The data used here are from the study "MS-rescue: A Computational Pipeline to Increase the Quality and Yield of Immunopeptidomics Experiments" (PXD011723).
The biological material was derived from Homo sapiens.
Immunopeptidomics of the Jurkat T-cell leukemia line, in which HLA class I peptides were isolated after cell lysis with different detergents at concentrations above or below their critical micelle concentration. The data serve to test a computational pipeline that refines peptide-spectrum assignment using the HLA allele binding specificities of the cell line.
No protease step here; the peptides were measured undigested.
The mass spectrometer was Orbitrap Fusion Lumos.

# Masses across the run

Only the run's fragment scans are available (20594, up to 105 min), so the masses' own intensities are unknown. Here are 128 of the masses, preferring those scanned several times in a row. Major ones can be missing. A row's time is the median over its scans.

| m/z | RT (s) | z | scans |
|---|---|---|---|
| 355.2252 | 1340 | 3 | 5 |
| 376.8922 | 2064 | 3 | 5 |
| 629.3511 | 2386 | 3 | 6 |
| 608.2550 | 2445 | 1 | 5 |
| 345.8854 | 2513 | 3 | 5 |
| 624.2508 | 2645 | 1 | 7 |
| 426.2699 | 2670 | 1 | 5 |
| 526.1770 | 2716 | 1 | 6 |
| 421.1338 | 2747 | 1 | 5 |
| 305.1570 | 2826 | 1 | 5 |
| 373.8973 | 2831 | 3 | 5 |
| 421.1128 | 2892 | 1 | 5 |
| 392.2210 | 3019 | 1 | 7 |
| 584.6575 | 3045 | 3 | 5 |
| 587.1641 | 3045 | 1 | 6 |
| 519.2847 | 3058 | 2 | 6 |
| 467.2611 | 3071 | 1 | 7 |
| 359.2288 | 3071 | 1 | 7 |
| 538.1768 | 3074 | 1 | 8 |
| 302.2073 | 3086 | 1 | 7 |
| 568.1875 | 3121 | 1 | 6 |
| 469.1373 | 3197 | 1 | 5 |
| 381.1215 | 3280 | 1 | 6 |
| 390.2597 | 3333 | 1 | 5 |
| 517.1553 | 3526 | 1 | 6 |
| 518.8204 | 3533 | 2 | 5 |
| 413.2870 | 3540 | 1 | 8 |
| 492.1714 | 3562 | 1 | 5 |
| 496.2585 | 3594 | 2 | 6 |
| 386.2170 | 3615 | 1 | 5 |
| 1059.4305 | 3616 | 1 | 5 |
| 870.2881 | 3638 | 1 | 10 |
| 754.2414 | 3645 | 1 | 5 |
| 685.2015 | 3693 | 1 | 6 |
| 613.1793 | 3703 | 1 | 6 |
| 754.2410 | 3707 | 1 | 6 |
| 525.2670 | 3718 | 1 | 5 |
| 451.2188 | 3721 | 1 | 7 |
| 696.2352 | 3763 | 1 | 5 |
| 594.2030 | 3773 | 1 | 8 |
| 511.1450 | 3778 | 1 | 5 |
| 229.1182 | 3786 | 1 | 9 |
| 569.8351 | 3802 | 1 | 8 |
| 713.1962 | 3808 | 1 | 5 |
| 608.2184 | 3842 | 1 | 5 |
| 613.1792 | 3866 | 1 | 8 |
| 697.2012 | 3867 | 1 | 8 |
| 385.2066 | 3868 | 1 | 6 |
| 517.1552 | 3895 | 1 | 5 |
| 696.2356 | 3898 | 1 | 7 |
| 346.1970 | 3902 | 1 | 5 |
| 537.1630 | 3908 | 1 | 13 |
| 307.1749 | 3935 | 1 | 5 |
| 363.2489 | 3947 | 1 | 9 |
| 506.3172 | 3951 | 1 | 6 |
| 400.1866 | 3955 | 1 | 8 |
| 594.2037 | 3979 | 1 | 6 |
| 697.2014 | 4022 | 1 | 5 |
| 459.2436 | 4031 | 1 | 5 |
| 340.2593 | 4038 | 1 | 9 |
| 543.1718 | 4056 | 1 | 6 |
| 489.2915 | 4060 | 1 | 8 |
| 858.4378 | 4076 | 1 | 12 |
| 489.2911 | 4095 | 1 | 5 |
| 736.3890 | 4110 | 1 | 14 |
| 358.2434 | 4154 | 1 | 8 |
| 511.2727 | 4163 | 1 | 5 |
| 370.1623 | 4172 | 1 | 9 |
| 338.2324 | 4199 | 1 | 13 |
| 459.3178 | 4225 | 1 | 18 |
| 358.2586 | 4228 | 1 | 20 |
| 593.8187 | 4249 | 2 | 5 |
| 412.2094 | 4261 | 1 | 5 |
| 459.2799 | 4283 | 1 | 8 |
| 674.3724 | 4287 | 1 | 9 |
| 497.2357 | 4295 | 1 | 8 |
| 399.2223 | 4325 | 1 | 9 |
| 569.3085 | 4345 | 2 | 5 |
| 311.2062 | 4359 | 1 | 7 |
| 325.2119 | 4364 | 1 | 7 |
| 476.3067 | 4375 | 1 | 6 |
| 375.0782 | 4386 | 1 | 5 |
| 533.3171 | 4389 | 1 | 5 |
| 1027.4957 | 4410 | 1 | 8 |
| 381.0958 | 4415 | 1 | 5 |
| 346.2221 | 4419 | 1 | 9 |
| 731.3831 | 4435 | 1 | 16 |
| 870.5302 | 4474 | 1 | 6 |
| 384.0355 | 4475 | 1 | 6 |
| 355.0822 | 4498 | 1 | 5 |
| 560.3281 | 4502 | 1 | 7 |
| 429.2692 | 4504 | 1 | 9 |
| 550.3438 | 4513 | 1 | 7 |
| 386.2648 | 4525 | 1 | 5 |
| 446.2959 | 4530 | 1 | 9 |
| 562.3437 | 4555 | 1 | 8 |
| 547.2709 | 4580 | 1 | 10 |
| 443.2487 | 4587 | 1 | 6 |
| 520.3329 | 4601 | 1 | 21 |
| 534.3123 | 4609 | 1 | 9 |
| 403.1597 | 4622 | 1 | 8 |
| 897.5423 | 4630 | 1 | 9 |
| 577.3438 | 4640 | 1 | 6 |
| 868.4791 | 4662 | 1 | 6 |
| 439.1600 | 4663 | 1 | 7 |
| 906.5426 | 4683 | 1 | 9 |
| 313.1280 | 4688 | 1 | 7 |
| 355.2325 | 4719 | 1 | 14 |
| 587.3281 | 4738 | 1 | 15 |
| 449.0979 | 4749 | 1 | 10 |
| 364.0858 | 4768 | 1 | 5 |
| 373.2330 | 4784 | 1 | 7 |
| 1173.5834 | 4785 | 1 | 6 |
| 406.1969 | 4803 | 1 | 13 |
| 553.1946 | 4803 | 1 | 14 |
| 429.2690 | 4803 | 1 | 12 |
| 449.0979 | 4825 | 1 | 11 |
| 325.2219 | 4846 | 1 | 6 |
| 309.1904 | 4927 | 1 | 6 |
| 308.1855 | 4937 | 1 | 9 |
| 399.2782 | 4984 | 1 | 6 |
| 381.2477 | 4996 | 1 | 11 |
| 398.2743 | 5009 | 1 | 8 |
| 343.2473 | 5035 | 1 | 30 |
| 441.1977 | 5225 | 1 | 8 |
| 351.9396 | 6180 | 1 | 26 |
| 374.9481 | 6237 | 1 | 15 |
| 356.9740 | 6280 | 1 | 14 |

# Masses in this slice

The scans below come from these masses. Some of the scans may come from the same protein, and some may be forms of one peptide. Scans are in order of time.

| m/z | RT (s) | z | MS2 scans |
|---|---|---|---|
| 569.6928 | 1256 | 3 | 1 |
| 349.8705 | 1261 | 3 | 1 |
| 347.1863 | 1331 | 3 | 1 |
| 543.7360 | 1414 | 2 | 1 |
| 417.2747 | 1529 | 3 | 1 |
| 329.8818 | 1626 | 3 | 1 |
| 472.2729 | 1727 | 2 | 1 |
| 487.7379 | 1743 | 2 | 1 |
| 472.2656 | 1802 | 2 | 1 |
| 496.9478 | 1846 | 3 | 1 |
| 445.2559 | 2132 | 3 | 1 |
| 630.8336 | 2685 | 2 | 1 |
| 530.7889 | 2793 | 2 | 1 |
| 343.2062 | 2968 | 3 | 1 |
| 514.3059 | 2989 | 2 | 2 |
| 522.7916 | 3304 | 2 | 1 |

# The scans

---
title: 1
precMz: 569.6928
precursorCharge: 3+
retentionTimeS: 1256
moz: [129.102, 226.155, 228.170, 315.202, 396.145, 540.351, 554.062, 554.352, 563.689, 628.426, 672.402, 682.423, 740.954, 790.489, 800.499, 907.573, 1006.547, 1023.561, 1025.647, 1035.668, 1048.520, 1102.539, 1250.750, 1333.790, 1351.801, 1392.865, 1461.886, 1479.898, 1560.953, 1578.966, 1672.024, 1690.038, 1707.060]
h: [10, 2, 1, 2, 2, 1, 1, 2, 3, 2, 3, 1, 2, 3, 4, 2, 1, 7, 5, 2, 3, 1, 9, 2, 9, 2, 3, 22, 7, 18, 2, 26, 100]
Possible peptides:
* KVKTPQPKKAAKSPAK [firm]
From: Histone H1.3 (H1-3, P16402)
Annotated peaks: 129.102 y(1)-H2O+, 228.170 b(2)+, 315.202 y(3)+, 563.689 precursor-H2O+++, 672.402 y(7)+, 682.423 b(6)+, 800.499 y(8)+, 907.573 b(8)+, 1025.647 y(10)+, 1035.668 b(9)+, 1250.750 y(12)+, 1333.790 y(13)-H2O+, 1351.801 y(13)+, 1392.865 b(13)+, 1461.886 y(14)-H2O+, 1479.898 y(14)+, 1560.953 b(15)+, 1578.966 y(15)+, 1707.060 precursor+

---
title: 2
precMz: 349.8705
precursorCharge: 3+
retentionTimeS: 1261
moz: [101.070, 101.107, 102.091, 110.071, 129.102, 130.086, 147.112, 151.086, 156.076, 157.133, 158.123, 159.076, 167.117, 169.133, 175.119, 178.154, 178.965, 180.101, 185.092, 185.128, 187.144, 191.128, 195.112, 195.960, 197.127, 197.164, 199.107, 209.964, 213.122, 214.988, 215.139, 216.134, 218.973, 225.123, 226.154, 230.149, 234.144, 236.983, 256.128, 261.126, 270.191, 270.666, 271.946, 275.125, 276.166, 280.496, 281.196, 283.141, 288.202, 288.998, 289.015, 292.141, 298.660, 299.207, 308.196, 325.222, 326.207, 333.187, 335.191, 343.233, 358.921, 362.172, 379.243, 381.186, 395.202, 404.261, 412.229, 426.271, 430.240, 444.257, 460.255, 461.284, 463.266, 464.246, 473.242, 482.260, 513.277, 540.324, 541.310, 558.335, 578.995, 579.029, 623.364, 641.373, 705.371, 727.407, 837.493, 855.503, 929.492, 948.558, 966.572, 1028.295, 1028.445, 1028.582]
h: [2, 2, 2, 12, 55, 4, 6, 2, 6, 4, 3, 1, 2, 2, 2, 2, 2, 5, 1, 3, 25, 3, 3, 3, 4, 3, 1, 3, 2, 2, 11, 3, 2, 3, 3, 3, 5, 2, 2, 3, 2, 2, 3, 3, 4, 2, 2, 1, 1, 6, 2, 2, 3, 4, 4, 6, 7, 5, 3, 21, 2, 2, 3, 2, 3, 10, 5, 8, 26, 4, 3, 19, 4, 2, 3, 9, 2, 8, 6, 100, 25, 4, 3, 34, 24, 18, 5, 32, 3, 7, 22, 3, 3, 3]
Possible peptides:
* KTIM[Oxidation]PGTRK [firm]
From: Four and a half LIM domains protein 2 (FHL2, Q14192)
Annotated peaks: 101.107 a(1)+, 129.102 y(1)-H2O+, 130.086 y(1)-NH3+, 147.112 y(1)+, 213.122 b(2)-NH3+, 230.149 b(2)+, 256.128 internal-PGT, 270.666 y(5)-H2O++, 325.222 b(3)-H2O+, 326.207 b(3)-NH3+, 343.233 b(3)+, 362.172 internal-TIM[Oxidation], 404.261 y(3)+, 412.229 internal-PGTR, 426.271 b(4)-CH4SO+, 444.257 y(4)-NH3+, 460.255 y(8)++, 461.284 y(4)+, 473.242 b(4)-NH3+, 540.324 y(5)-H2O+, 541.310 y(5)-NH3+, 558.335 y(5)+, 641.373 y(6)-CH4SO+, 705.371 y(6)+, 837.493 b(8)-CH4SO+, 855.503 y(8)-CH4SO+

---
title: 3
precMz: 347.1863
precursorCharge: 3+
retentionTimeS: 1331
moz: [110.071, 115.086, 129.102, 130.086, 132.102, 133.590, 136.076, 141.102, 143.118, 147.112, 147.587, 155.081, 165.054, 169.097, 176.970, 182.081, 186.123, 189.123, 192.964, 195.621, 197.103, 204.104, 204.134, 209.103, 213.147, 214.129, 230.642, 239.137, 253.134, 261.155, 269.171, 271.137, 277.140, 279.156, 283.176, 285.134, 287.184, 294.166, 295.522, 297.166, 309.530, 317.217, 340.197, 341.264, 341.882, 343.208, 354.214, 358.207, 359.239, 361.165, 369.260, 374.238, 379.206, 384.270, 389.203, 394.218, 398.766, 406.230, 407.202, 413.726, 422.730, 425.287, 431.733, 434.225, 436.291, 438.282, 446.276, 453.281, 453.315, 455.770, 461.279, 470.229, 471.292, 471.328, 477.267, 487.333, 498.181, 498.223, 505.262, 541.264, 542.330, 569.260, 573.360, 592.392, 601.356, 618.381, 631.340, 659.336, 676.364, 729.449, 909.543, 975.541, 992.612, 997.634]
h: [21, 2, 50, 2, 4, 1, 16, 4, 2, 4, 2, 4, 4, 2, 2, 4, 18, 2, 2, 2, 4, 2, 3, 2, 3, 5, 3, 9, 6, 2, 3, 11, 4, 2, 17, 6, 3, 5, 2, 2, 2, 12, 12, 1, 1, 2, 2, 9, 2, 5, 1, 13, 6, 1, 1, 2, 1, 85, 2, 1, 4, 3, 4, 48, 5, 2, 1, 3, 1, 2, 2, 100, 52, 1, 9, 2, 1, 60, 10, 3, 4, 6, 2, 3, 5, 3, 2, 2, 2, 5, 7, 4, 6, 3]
Possible peptides:
* GRM[Oxidation]HAPGKGL [firm]
From: Small ribosomal subunit protein uS15 (RPS13, P62277)
Annotated peaks: 110.071 immonium H, 132.102 y(1)+, 189.123 y(2)+, 197.103 b(2)-NH3+, 214.129 b(2)+, 283.176 internal-PGK, 285.134 b(5)++, 297.166 b(3)-CH4SO+, 317.217 y(3)+, 340.197 y(7)++, 354.214 internal-APGK, 361.165 b(3)+, 374.238 y(4)+, 434.225 b(4)-CH4SO+, 470.229 a(4)+, 471.292 y(5)+, 498.223 b(4)+, 505.262 b(5)-CH4SO+, 541.264 a(5)+, 542.330 y(6)+, 569.260 b(5)+, 659.336 b(7)-CH4SO+

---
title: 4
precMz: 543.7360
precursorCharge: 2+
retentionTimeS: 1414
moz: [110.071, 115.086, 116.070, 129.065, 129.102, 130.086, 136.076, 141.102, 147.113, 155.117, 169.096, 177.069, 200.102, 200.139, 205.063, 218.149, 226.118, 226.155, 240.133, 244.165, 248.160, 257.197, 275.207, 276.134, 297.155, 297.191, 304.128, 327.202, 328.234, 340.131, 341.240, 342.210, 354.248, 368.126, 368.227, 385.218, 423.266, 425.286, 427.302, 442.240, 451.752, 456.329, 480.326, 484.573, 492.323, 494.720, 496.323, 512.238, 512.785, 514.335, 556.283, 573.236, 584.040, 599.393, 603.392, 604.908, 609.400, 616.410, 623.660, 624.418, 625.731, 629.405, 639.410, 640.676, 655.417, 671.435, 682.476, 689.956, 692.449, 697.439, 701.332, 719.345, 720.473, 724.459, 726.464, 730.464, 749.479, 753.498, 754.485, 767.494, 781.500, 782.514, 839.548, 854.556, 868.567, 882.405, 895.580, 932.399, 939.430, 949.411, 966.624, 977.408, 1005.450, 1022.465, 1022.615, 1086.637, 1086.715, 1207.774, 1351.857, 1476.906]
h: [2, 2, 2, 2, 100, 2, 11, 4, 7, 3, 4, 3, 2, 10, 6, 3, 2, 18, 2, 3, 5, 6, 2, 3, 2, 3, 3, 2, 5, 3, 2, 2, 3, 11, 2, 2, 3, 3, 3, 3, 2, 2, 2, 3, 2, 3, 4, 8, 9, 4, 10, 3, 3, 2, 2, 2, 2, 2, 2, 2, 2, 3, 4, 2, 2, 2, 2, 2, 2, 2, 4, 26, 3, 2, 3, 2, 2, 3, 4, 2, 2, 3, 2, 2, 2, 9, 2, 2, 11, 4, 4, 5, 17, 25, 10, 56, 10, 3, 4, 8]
Possible peptides:
* M[Oxidation]GYYNGHTK [firm]
From: Tyrosine-protein kinase Lck (LCK, P06239)
Annotated peaks: 110.071 immonium H, 129.102 y(1)-H2O+, 130.086 y(1)-NH3+, 136.076 immonium Y, 147.113 y(1)+, 177.069 a(2)+, 205.063 b(2)+, 248.160 y(2)+, 304.128 b(3)-CH4SO+, 340.131 a(3)+, 368.126 b(3)+, 385.218 y(3)+, 442.240 y(4)+, 556.283 y(5)+, 701.332 y(6)-H2O+, 719.345 y(6)+, 882.405 y(7)+, 939.430 y(8)+

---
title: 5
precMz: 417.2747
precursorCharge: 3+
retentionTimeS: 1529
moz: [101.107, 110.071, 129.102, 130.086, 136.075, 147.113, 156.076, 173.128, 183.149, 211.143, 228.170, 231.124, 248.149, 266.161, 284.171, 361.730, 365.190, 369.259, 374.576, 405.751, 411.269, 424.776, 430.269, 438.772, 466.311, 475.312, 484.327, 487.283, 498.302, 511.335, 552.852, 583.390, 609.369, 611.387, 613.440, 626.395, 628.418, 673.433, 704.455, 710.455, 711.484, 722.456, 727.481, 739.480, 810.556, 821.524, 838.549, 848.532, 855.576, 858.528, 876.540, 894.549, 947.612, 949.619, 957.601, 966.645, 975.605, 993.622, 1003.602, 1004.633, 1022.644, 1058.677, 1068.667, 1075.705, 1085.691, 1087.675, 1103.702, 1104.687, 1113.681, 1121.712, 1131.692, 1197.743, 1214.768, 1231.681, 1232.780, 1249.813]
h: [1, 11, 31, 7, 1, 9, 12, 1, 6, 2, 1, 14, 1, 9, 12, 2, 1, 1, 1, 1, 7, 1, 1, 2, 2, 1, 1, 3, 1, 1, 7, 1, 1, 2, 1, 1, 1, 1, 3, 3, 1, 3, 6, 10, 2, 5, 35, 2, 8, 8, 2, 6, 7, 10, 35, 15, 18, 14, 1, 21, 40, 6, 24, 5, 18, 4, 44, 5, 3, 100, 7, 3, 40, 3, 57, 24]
Possible peptides:
* KVLRELVKHK [firm]
From: Serine/threonine-protein kinase RIO2 (RIOK2, Q9BVS4)
Annotated peaks: 101.107 a(1)+, 110.071 immonium H, 129.102 y(1)-H2O+, 130.086 y(1)-NH3+, 147.113 y(1)+, 211.143 b(2)-NH3+, 228.170 b(2)+, 266.161 y(2)-H2O+, 284.171 y(2)+, 361.730 b(6)-NH3++, 369.259 internal-VLR, 374.576 y(9)+++, 411.269 precursor-H2O+++, 475.312 b(8)-NH3++, 498.302 internal-VLRE, 511.335 y(4)+, 552.852 y(9)-NH3++, 609.369 b(5)-NH3+, 626.395 b(5)+, 711.484 a(6)+, 722.456 b(6)-NH3+, 739.480 b(6)+, 810.556 a(7)+, 821.524 b(7)-NH3+, 838.549 b(7)+, 949.619 b(8)-NH3+, 966.645 b(8)+, 1004.633 y(8)-H2O+, 1022.644 y(8)+, 1075.705 a(9)+, 1085.691 b(9)-H2O+, 1103.702 b(9)+, 1104.687 y(9)-NH3+, 1121.712 y(9)+, 1249.813 precursor+

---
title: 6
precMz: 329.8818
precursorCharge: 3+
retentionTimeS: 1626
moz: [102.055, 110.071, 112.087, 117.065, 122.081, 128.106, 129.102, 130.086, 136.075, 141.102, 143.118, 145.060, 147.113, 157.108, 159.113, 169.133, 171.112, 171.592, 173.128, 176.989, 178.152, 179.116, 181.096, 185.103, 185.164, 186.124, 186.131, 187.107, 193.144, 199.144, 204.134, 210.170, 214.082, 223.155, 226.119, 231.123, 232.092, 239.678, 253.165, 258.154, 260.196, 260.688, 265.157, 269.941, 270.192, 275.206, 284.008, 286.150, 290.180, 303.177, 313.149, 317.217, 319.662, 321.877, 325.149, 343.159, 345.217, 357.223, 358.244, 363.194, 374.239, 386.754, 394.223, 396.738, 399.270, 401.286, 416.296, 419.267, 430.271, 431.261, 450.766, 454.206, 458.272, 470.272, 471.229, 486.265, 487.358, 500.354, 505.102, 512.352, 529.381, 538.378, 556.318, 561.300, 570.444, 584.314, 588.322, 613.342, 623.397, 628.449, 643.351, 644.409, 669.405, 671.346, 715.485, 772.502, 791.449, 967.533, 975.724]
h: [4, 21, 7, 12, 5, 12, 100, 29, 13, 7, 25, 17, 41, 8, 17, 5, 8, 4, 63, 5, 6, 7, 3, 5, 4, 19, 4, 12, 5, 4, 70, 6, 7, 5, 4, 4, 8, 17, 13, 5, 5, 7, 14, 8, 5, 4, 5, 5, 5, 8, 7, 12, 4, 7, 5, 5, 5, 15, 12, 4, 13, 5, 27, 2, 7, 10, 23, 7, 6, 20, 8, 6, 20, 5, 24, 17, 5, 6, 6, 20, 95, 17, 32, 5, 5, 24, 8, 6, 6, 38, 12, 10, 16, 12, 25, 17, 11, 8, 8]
Possible peptides:
* KSGSVIRLK [firm]
From: Rho GTPase-activating protein 11A (ARHGAP11A, Q6P4F7) (or a close relative)
Annotated peaks: 112.087 immonium R-NH3, 129.102 y(1)-H2O+, 130.086 y(1)-NH3+, 147.113 y(1)+, 171.592 b(4)-H2O++, 214.082 internal-SGS-H2O, 232.092 internal-SGS, 260.196 y(2)+, 343.159 b(4)-NH3+, 358.244 y(6)++, 386.754 y(7)++, 399.270 y(3)-NH3+, 416.296 y(3)+, 430.271 y(8)++, 512.352 y(4)-NH3+, 529.381 y(4)+, 628.449 y(5)+, 715.485 y(6)+, 772.502 y(7)+

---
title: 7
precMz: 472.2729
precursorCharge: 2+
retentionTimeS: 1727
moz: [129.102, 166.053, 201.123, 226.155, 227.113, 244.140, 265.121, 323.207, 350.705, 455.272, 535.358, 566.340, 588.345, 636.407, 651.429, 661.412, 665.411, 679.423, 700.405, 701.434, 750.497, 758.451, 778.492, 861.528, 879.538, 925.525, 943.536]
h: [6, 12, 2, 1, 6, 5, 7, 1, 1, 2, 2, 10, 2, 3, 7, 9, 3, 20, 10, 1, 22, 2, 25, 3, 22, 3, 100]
Possible peptides:
* SRPPKLVM[Oxidation] [firm]
From: Histone-lysine N-methyltransferase 2C (KMT2C, Q8NEZ4)
Annotated peaks: 166.053 y(1)+, 201.123 y(2)-CH4SO+, 227.113 b(2)-NH3+, 244.140 b(2)+, 265.121 y(2)+, 323.207 internal-PPK, 350.705 y(6)++, 535.358 internal-PPKLV, 566.340 b(5)+, 636.407 y(6)-CH4SO+, 651.429 a(6)+, 661.412 b(6)-H2O+, 679.423 b(6)+, 700.405 y(6)+, 750.497 a(7)+, 778.492 b(7)+, 943.536 precursor+

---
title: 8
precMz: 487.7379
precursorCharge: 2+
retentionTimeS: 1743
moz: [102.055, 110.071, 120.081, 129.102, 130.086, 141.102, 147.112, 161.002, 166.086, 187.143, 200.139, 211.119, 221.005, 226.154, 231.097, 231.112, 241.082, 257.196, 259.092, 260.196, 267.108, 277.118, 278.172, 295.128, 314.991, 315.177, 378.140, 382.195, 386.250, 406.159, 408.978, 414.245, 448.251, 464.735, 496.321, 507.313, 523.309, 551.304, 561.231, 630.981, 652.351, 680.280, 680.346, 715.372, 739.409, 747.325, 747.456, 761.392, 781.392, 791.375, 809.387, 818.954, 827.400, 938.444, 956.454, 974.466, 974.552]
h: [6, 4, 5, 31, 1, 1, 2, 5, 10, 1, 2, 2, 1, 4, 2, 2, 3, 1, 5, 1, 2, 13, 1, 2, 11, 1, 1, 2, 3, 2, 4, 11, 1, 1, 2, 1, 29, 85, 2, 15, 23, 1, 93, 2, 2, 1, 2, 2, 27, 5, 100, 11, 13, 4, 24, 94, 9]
Possible peptides:
* ARSVHEEF [firm]
From: 45 kDa calcium-binding protein (SDF4, Q9BRK5)
Annotated peaks: 102.055 immonium E, 110.071 immonium H, 120.081 immonium F, 166.086 y(1)+, 211.119 b(2)-NH3+, 231.097 internal-EE-CO, 241.082 internal-EE-H2O, 259.092 internal-EE, 267.108 internal-HE, 277.118 y(2)-H2O+, 295.128 y(2)+, 315.177 b(3)+, 386.250 a(4)+, 406.159 y(3)-H2O+, 414.245 b(4)+, 523.309 a(5)+, 551.304 b(5)+, 561.231 y(4)+, 652.351 a(6)+, 680.346 b(6)+, 747.325 y(6)+, 781.392 a(7)+, 791.375 b(7)-H2O+, 809.387 b(7)+, 974.466 precursor+

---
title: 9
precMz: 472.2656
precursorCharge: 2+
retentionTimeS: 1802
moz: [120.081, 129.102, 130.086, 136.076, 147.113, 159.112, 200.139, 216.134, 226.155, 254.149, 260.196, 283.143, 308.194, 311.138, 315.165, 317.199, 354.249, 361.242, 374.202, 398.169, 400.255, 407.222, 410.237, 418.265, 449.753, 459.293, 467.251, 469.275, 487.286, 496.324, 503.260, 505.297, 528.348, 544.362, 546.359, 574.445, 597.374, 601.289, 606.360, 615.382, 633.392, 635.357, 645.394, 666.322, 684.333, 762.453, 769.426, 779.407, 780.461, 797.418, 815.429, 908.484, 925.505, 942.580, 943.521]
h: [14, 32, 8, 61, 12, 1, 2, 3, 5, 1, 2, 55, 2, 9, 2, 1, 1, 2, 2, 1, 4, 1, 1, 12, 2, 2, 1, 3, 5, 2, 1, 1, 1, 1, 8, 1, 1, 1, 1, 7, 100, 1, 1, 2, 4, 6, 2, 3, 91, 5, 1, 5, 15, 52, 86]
Possible peptides:
* YFSKGTLK [firm]
From: Replication protein A 70 kDa DNA-binding subunit (RPA1, P27694)
Annotated peaks: 120.081 immonium F, 129.102 y(1)-H2O+, 130.086 y(1)-NH3+, 136.076 immonium Y, 147.113 y(1)+, 216.134 internal-SK, 260.196 y(2)+, 283.143 a(2)+, 308.194 y(6)-H2O++, 311.138 b(2)+, 317.199 y(6)++, 361.242 y(3)+, 374.202 internal-SKGT, 398.169 b(3)+, 400.255 y(4)-H2O+, 418.265 y(4)+, 528.348 y(5)-H2O+, 546.359 y(5)+, 615.382 y(6)-H2O+, 633.392 y(6)+, 666.322 b(6)-H2O+, 684.333 b(6)+, 762.453 y(7)-H2O+, 769.426 a(7)+, 779.407 b(7)-H2O+, 780.461 y(7)+, 797.418 b(7)+, 943.521 precursor+

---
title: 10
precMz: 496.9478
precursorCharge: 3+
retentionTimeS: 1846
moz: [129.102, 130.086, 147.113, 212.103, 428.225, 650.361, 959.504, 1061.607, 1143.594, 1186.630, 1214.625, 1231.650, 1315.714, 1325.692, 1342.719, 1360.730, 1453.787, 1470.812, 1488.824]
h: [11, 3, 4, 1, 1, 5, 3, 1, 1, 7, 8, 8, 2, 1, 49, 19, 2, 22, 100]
Possible peptides:
* GVRDVFERPSAKK [good]
From: Microfibrillar-associated protein 1 (MFAP1, P55081)
Annotated peaks: 129.102 a(2)+, 130.086 y(1)-NH3+, 147.113 y(1)+, 428.225 b(4)+, 959.504 b(8)+, 1061.607 y(9)+, 1143.594 b(10)+, 1186.630 a(11)+, 1214.625 b(11)+, 1315.714 y(11)-NH3+, 1325.692 b(12)-NH3+, 1342.719 b(12)+, 1488.824 precursor+

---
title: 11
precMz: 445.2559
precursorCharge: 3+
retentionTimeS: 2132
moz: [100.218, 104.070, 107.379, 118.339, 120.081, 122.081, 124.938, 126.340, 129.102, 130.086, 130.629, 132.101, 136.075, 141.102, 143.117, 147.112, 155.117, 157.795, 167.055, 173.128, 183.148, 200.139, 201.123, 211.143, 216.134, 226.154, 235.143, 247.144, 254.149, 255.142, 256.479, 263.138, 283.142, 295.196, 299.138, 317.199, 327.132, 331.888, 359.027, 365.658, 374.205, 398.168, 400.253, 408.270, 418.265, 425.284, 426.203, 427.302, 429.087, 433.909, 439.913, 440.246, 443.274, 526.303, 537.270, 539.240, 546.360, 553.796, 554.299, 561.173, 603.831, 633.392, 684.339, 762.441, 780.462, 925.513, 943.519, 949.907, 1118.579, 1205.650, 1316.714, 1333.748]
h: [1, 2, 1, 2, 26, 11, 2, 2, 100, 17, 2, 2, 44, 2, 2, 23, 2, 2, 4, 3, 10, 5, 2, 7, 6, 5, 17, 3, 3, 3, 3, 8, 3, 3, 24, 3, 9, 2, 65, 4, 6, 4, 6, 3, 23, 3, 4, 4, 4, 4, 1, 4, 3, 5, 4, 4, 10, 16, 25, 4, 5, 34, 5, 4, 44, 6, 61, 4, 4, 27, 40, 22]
Relative to scan 9, the neutral mass is about 390.23 Da heavier. Shared peaks include scan 9's y(1)+, y(4)+, y(5)+, y(6)+, y(6)++ and y(7)+.
Possible peptides:
* KVYYFSKGTLK [firm]
From: Replication protein A 70 kDa DNA-binding subunit (RPA1, P27694)
Annotated peaks: 120.081 immonium F, 129.102 y(1)-H2O+, 130.086 y(1)-NH3+, 136.075 immonium Y, 147.112 y(1)+, 201.123 y(4)-NH3++, 211.143 b(2)-NH3+, 216.134 internal-SK, 235.143 internal-VY-CO, 263.138 internal-VY, 299.138 internal-YY-CO, 317.199 y(6)++, 327.132 internal-YY, 374.205 b(3)-NH3+, 398.168 internal-YFS, 400.253 y(4)-H2O+, 418.265 y(4)+, 426.203 internal-VYY, 526.303 a(4)+, 537.270 b(4)-NH3+, 546.360 y(5)+, 553.796 y(9)++, 554.299 b(4)+, 633.392 y(6)+, 684.339 b(5)-NH3+, 780.462 y(7)+, 925.513 y(8)-H2O+, 943.519 y(8)+, 1205.650 y(10)+, 1333.748 precursor+

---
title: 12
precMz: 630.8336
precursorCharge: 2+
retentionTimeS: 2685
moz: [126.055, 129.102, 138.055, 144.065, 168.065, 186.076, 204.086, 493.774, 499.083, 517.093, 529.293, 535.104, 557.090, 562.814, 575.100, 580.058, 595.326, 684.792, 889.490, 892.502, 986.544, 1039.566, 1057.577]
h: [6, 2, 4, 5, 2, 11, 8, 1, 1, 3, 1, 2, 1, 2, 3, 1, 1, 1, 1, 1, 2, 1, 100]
Possible peptides: unassigned

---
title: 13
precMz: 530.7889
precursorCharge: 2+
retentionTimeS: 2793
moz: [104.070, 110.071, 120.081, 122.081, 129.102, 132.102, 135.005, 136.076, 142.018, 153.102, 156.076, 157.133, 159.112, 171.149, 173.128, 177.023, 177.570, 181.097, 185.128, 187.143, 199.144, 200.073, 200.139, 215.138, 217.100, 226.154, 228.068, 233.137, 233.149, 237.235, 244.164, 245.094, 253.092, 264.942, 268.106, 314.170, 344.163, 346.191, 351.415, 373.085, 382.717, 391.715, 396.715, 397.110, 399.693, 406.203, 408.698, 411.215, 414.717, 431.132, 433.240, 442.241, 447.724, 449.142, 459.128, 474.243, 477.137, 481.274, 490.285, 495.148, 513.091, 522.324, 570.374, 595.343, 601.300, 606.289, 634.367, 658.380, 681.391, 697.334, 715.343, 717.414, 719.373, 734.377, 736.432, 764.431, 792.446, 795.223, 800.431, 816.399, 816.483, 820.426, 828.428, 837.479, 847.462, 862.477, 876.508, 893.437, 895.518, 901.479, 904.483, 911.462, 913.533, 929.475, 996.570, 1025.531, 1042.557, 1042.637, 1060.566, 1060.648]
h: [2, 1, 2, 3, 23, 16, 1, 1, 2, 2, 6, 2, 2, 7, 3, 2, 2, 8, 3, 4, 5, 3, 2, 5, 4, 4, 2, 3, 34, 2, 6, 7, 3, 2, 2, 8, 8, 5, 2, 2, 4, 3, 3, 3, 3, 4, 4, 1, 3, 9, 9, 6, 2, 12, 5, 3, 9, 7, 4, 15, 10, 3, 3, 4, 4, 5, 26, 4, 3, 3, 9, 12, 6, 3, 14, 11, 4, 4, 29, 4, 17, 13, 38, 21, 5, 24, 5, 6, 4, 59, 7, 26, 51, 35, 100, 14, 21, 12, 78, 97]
Possible peptides:
* M[Oxidation]PVEKNITL [firm]
From: Embigin (EMB, Q6PCB8)
Annotated peaks: 132.102 y(1)+, 181.097 b(2)-CH4SO+, 215.138 y(2)-H2O+, 217.100 a(2)+, 233.149 y(2)+, 245.094 b(2)+, 344.163 b(3)+, 406.203 b(7)-NH3++, 414.717 b(7)++, 601.300 b(5)+, 681.391 internal-PVEKNI, 697.334 b(6)-H2O+, 715.343 b(6)+, 717.414 y(6)+, 764.431 b(7)-CH4SO+, 800.431 a(7)+, 816.483 y(7)+, 828.428 b(7)+, 895.518 y(8)-H2O+, 901.479 a(8)+, 911.462 b(8)-H2O+, 913.533 y(8)+, 929.475 b(8)+, 1060.566 precursor+

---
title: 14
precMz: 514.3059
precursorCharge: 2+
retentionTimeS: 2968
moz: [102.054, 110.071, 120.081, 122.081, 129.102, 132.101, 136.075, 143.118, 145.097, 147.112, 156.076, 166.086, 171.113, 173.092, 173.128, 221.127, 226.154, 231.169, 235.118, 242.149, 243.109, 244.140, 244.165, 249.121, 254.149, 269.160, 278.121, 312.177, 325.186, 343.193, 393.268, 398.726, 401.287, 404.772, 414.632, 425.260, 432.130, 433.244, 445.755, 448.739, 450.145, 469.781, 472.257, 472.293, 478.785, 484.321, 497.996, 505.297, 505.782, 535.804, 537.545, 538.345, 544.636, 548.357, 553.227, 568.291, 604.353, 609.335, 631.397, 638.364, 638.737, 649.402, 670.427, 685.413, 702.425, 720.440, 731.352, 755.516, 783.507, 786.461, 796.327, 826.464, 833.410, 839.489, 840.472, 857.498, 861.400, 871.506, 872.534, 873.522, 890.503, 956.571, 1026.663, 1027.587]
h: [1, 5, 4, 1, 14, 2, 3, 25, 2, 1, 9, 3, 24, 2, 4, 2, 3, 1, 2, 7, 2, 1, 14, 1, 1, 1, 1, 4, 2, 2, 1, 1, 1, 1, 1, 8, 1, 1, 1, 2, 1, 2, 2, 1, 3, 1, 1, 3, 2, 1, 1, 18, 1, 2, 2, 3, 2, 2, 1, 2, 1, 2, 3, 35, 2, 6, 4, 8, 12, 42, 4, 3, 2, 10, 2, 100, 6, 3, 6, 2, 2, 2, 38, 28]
Possible peptides:
* AVATFLIRH [firm]
From: Protein phosphatase methylesterase 1 (PPME1, Q9Y570)
Annotated peaks: 110.071 immonium H, 120.081 immonium F, 143.118 a(2)+, 145.097 internal-AT-CO, 156.076 y(1)+, 171.113 b(2)+, 173.092 internal-AT, 221.127 internal-TF-CO, 242.149 b(3)+, 249.121 internal-TF, 312.177 y(2)+, 325.186 b(4)-H2O+, 343.193 b(4)+, 425.260 y(3)+, 433.244 internal-ATFL, 469.781 y(8)-H2O++, 472.257 b(5)-H2O+, 478.785 y(8)++, 505.297 precursor-H2O++, 538.345 y(4)+, 685.413 y(5)+, 786.461 y(6)+, 839.489 y(7)-H2O+, 840.472 y(7)-NH3+, 857.498 y(7)+, 872.534 b(8)+, 956.571 y(8)+

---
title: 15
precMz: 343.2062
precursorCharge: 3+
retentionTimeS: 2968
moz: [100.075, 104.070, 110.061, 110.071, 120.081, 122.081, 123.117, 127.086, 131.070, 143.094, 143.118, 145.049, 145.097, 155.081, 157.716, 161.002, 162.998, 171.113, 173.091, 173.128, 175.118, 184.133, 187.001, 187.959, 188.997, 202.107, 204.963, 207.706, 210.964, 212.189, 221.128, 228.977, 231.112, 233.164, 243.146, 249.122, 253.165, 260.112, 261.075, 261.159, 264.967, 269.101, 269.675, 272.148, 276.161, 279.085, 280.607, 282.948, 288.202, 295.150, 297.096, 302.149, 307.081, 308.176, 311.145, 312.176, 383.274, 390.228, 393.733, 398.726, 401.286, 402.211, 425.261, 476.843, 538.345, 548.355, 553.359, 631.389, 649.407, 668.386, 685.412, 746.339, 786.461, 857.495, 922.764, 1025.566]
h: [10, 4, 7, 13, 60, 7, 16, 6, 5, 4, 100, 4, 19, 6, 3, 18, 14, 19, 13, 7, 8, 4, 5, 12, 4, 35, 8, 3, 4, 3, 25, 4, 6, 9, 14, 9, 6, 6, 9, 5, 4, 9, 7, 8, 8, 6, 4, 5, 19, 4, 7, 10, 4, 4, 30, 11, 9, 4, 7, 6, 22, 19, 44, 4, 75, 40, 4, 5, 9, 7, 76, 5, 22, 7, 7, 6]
Same neutral mass as scan 14, at another charge and at about the same time. The peaks in common include scan 14's b(2)+, y(2)+, y(3)+, y(4)+, y(5)+, y(6)+ and y(7)+.
Possible peptides:
* AVATFLIRH [firm]
From: Protein phosphatase methylesterase 1 (PPME1, Q9Y570)
Annotated peaks: 110.071 immonium H, 120.081 immonium F, 143.118 a(2)+, 145.097 internal-AT-CO, 155.081 internal-AT-H2O, 171.113 b(2)+, 173.091 internal-AT, 221.128 internal-TF-CO, 231.112 internal-TF-H2O, 233.164 internal-FL-CO, 249.122 internal-TF, 261.159 internal-FL, 269.675 y(4)++, 295.150 y(2)-NH3+, 312.176 y(2)+, 383.274 internal-LIR, 393.733 y(6)++, 425.261 y(3)+, 538.345 y(4)+, 668.386 y(5)-NH3+, 685.412 y(5)+, 786.461 y(6)+, 857.495 y(7)+

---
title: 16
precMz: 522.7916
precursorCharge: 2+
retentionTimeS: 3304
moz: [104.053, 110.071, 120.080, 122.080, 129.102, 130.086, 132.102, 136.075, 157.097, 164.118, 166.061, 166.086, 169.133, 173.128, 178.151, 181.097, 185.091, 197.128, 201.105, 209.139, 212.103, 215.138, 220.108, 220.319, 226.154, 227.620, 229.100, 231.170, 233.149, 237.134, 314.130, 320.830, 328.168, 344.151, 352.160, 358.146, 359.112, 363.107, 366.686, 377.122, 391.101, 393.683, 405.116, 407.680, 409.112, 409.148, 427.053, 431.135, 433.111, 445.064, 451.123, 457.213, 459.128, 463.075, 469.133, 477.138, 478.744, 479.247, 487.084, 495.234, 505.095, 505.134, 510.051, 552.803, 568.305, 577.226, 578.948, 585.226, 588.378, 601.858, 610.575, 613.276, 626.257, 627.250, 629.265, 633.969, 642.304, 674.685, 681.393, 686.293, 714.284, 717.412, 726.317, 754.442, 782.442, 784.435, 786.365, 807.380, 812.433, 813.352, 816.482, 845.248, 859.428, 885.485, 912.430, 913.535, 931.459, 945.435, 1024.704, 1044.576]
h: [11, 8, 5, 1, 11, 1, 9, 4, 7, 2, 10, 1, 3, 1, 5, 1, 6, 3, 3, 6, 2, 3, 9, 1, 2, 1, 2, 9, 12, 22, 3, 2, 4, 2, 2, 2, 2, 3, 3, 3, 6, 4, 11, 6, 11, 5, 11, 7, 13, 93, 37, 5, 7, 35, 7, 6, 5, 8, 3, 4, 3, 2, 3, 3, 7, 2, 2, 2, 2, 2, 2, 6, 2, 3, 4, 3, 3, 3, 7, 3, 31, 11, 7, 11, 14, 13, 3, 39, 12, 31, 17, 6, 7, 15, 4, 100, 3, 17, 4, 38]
Relative to scan 13, the neutral mass is about 15.99 Da lighter. Shared peaks include that scan's y(1)+, y(2)+, y(6)+, y(7)+ and y(8)+. Shifted by that mass: that scan's b(2)+ to 229.100, b(3)+ to 328.168, b(7)+ to 812.433.
Possible peptides:
* MPVEKNITL [firm]
From: Embigin (EMB, Q6PCB8)
Annotated peaks: 104.053 immonium M, 132.102 y(1)+, 201.105 a(2)+, 215.138 y(2)-H2O+, 229.100 b(2)+, 233.149 y(2)+, 328.168 b(3)+, 457.213 b(4)+, 568.305 internal-PVEKN, 681.393 internal-PVEKNI, 717.412 y(6)+, 784.435 a(7)+, 812.433 b(7)+, 816.482 y(7)+, 913.535 y(8)+, 1044.576 precursor+

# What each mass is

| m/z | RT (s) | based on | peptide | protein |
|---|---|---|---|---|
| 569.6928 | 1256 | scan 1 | KVKTPQPKKAAKSPAK | H1-3 |
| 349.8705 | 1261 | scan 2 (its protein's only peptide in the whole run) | KTIM[Oxidation]PGTRK | FHL2 (rests on one peptide) |
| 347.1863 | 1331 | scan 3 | GRM[Oxidation]HAPGKGL | RPS13 |
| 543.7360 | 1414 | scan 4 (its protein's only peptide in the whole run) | M[Oxidation]GYYNGHTK | LCK (rests on one peptide) |
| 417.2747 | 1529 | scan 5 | KVLRELVKHK | RIOK2 |
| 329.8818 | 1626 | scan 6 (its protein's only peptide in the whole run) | KSGSVIRLK | ARHGAP11A (or a close relative) (rests on one peptide) |
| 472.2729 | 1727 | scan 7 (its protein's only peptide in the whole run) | SRPPKLVM[Oxidation] | KMT2C (rests on one peptide) |
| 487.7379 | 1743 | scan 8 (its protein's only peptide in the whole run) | ARSVHEEF | SDF4 (rests on one peptide) |
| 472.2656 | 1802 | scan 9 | YFSKGTLK | RPA1 |
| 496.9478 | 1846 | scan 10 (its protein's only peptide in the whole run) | GVRDVFERPSAKK | MFAP1 (rests on one peptide) |
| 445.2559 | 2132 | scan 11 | KVYYFSKGTLK | RPA1 |
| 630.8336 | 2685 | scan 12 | unknown | - |
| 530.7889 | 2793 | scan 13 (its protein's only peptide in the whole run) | M[Oxidation]PVEKNITL | EMB (rests on one peptide) |
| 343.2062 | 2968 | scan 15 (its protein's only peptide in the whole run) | AVATFLIRH | PPME1 (rests on one peptide) |
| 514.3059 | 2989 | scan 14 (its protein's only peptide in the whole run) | AVATFLIRH | PPME1 (rests on one peptide) |
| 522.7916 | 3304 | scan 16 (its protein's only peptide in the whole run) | MPVEKNITL | EMB (rests on one peptide) |

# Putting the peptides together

- Scans 9 and 11: 2 peptides of Replication protein A 70 kDa DNA-binding subunit (RPA1, P27694). These scans cover residues 253-263 of its 616 residues.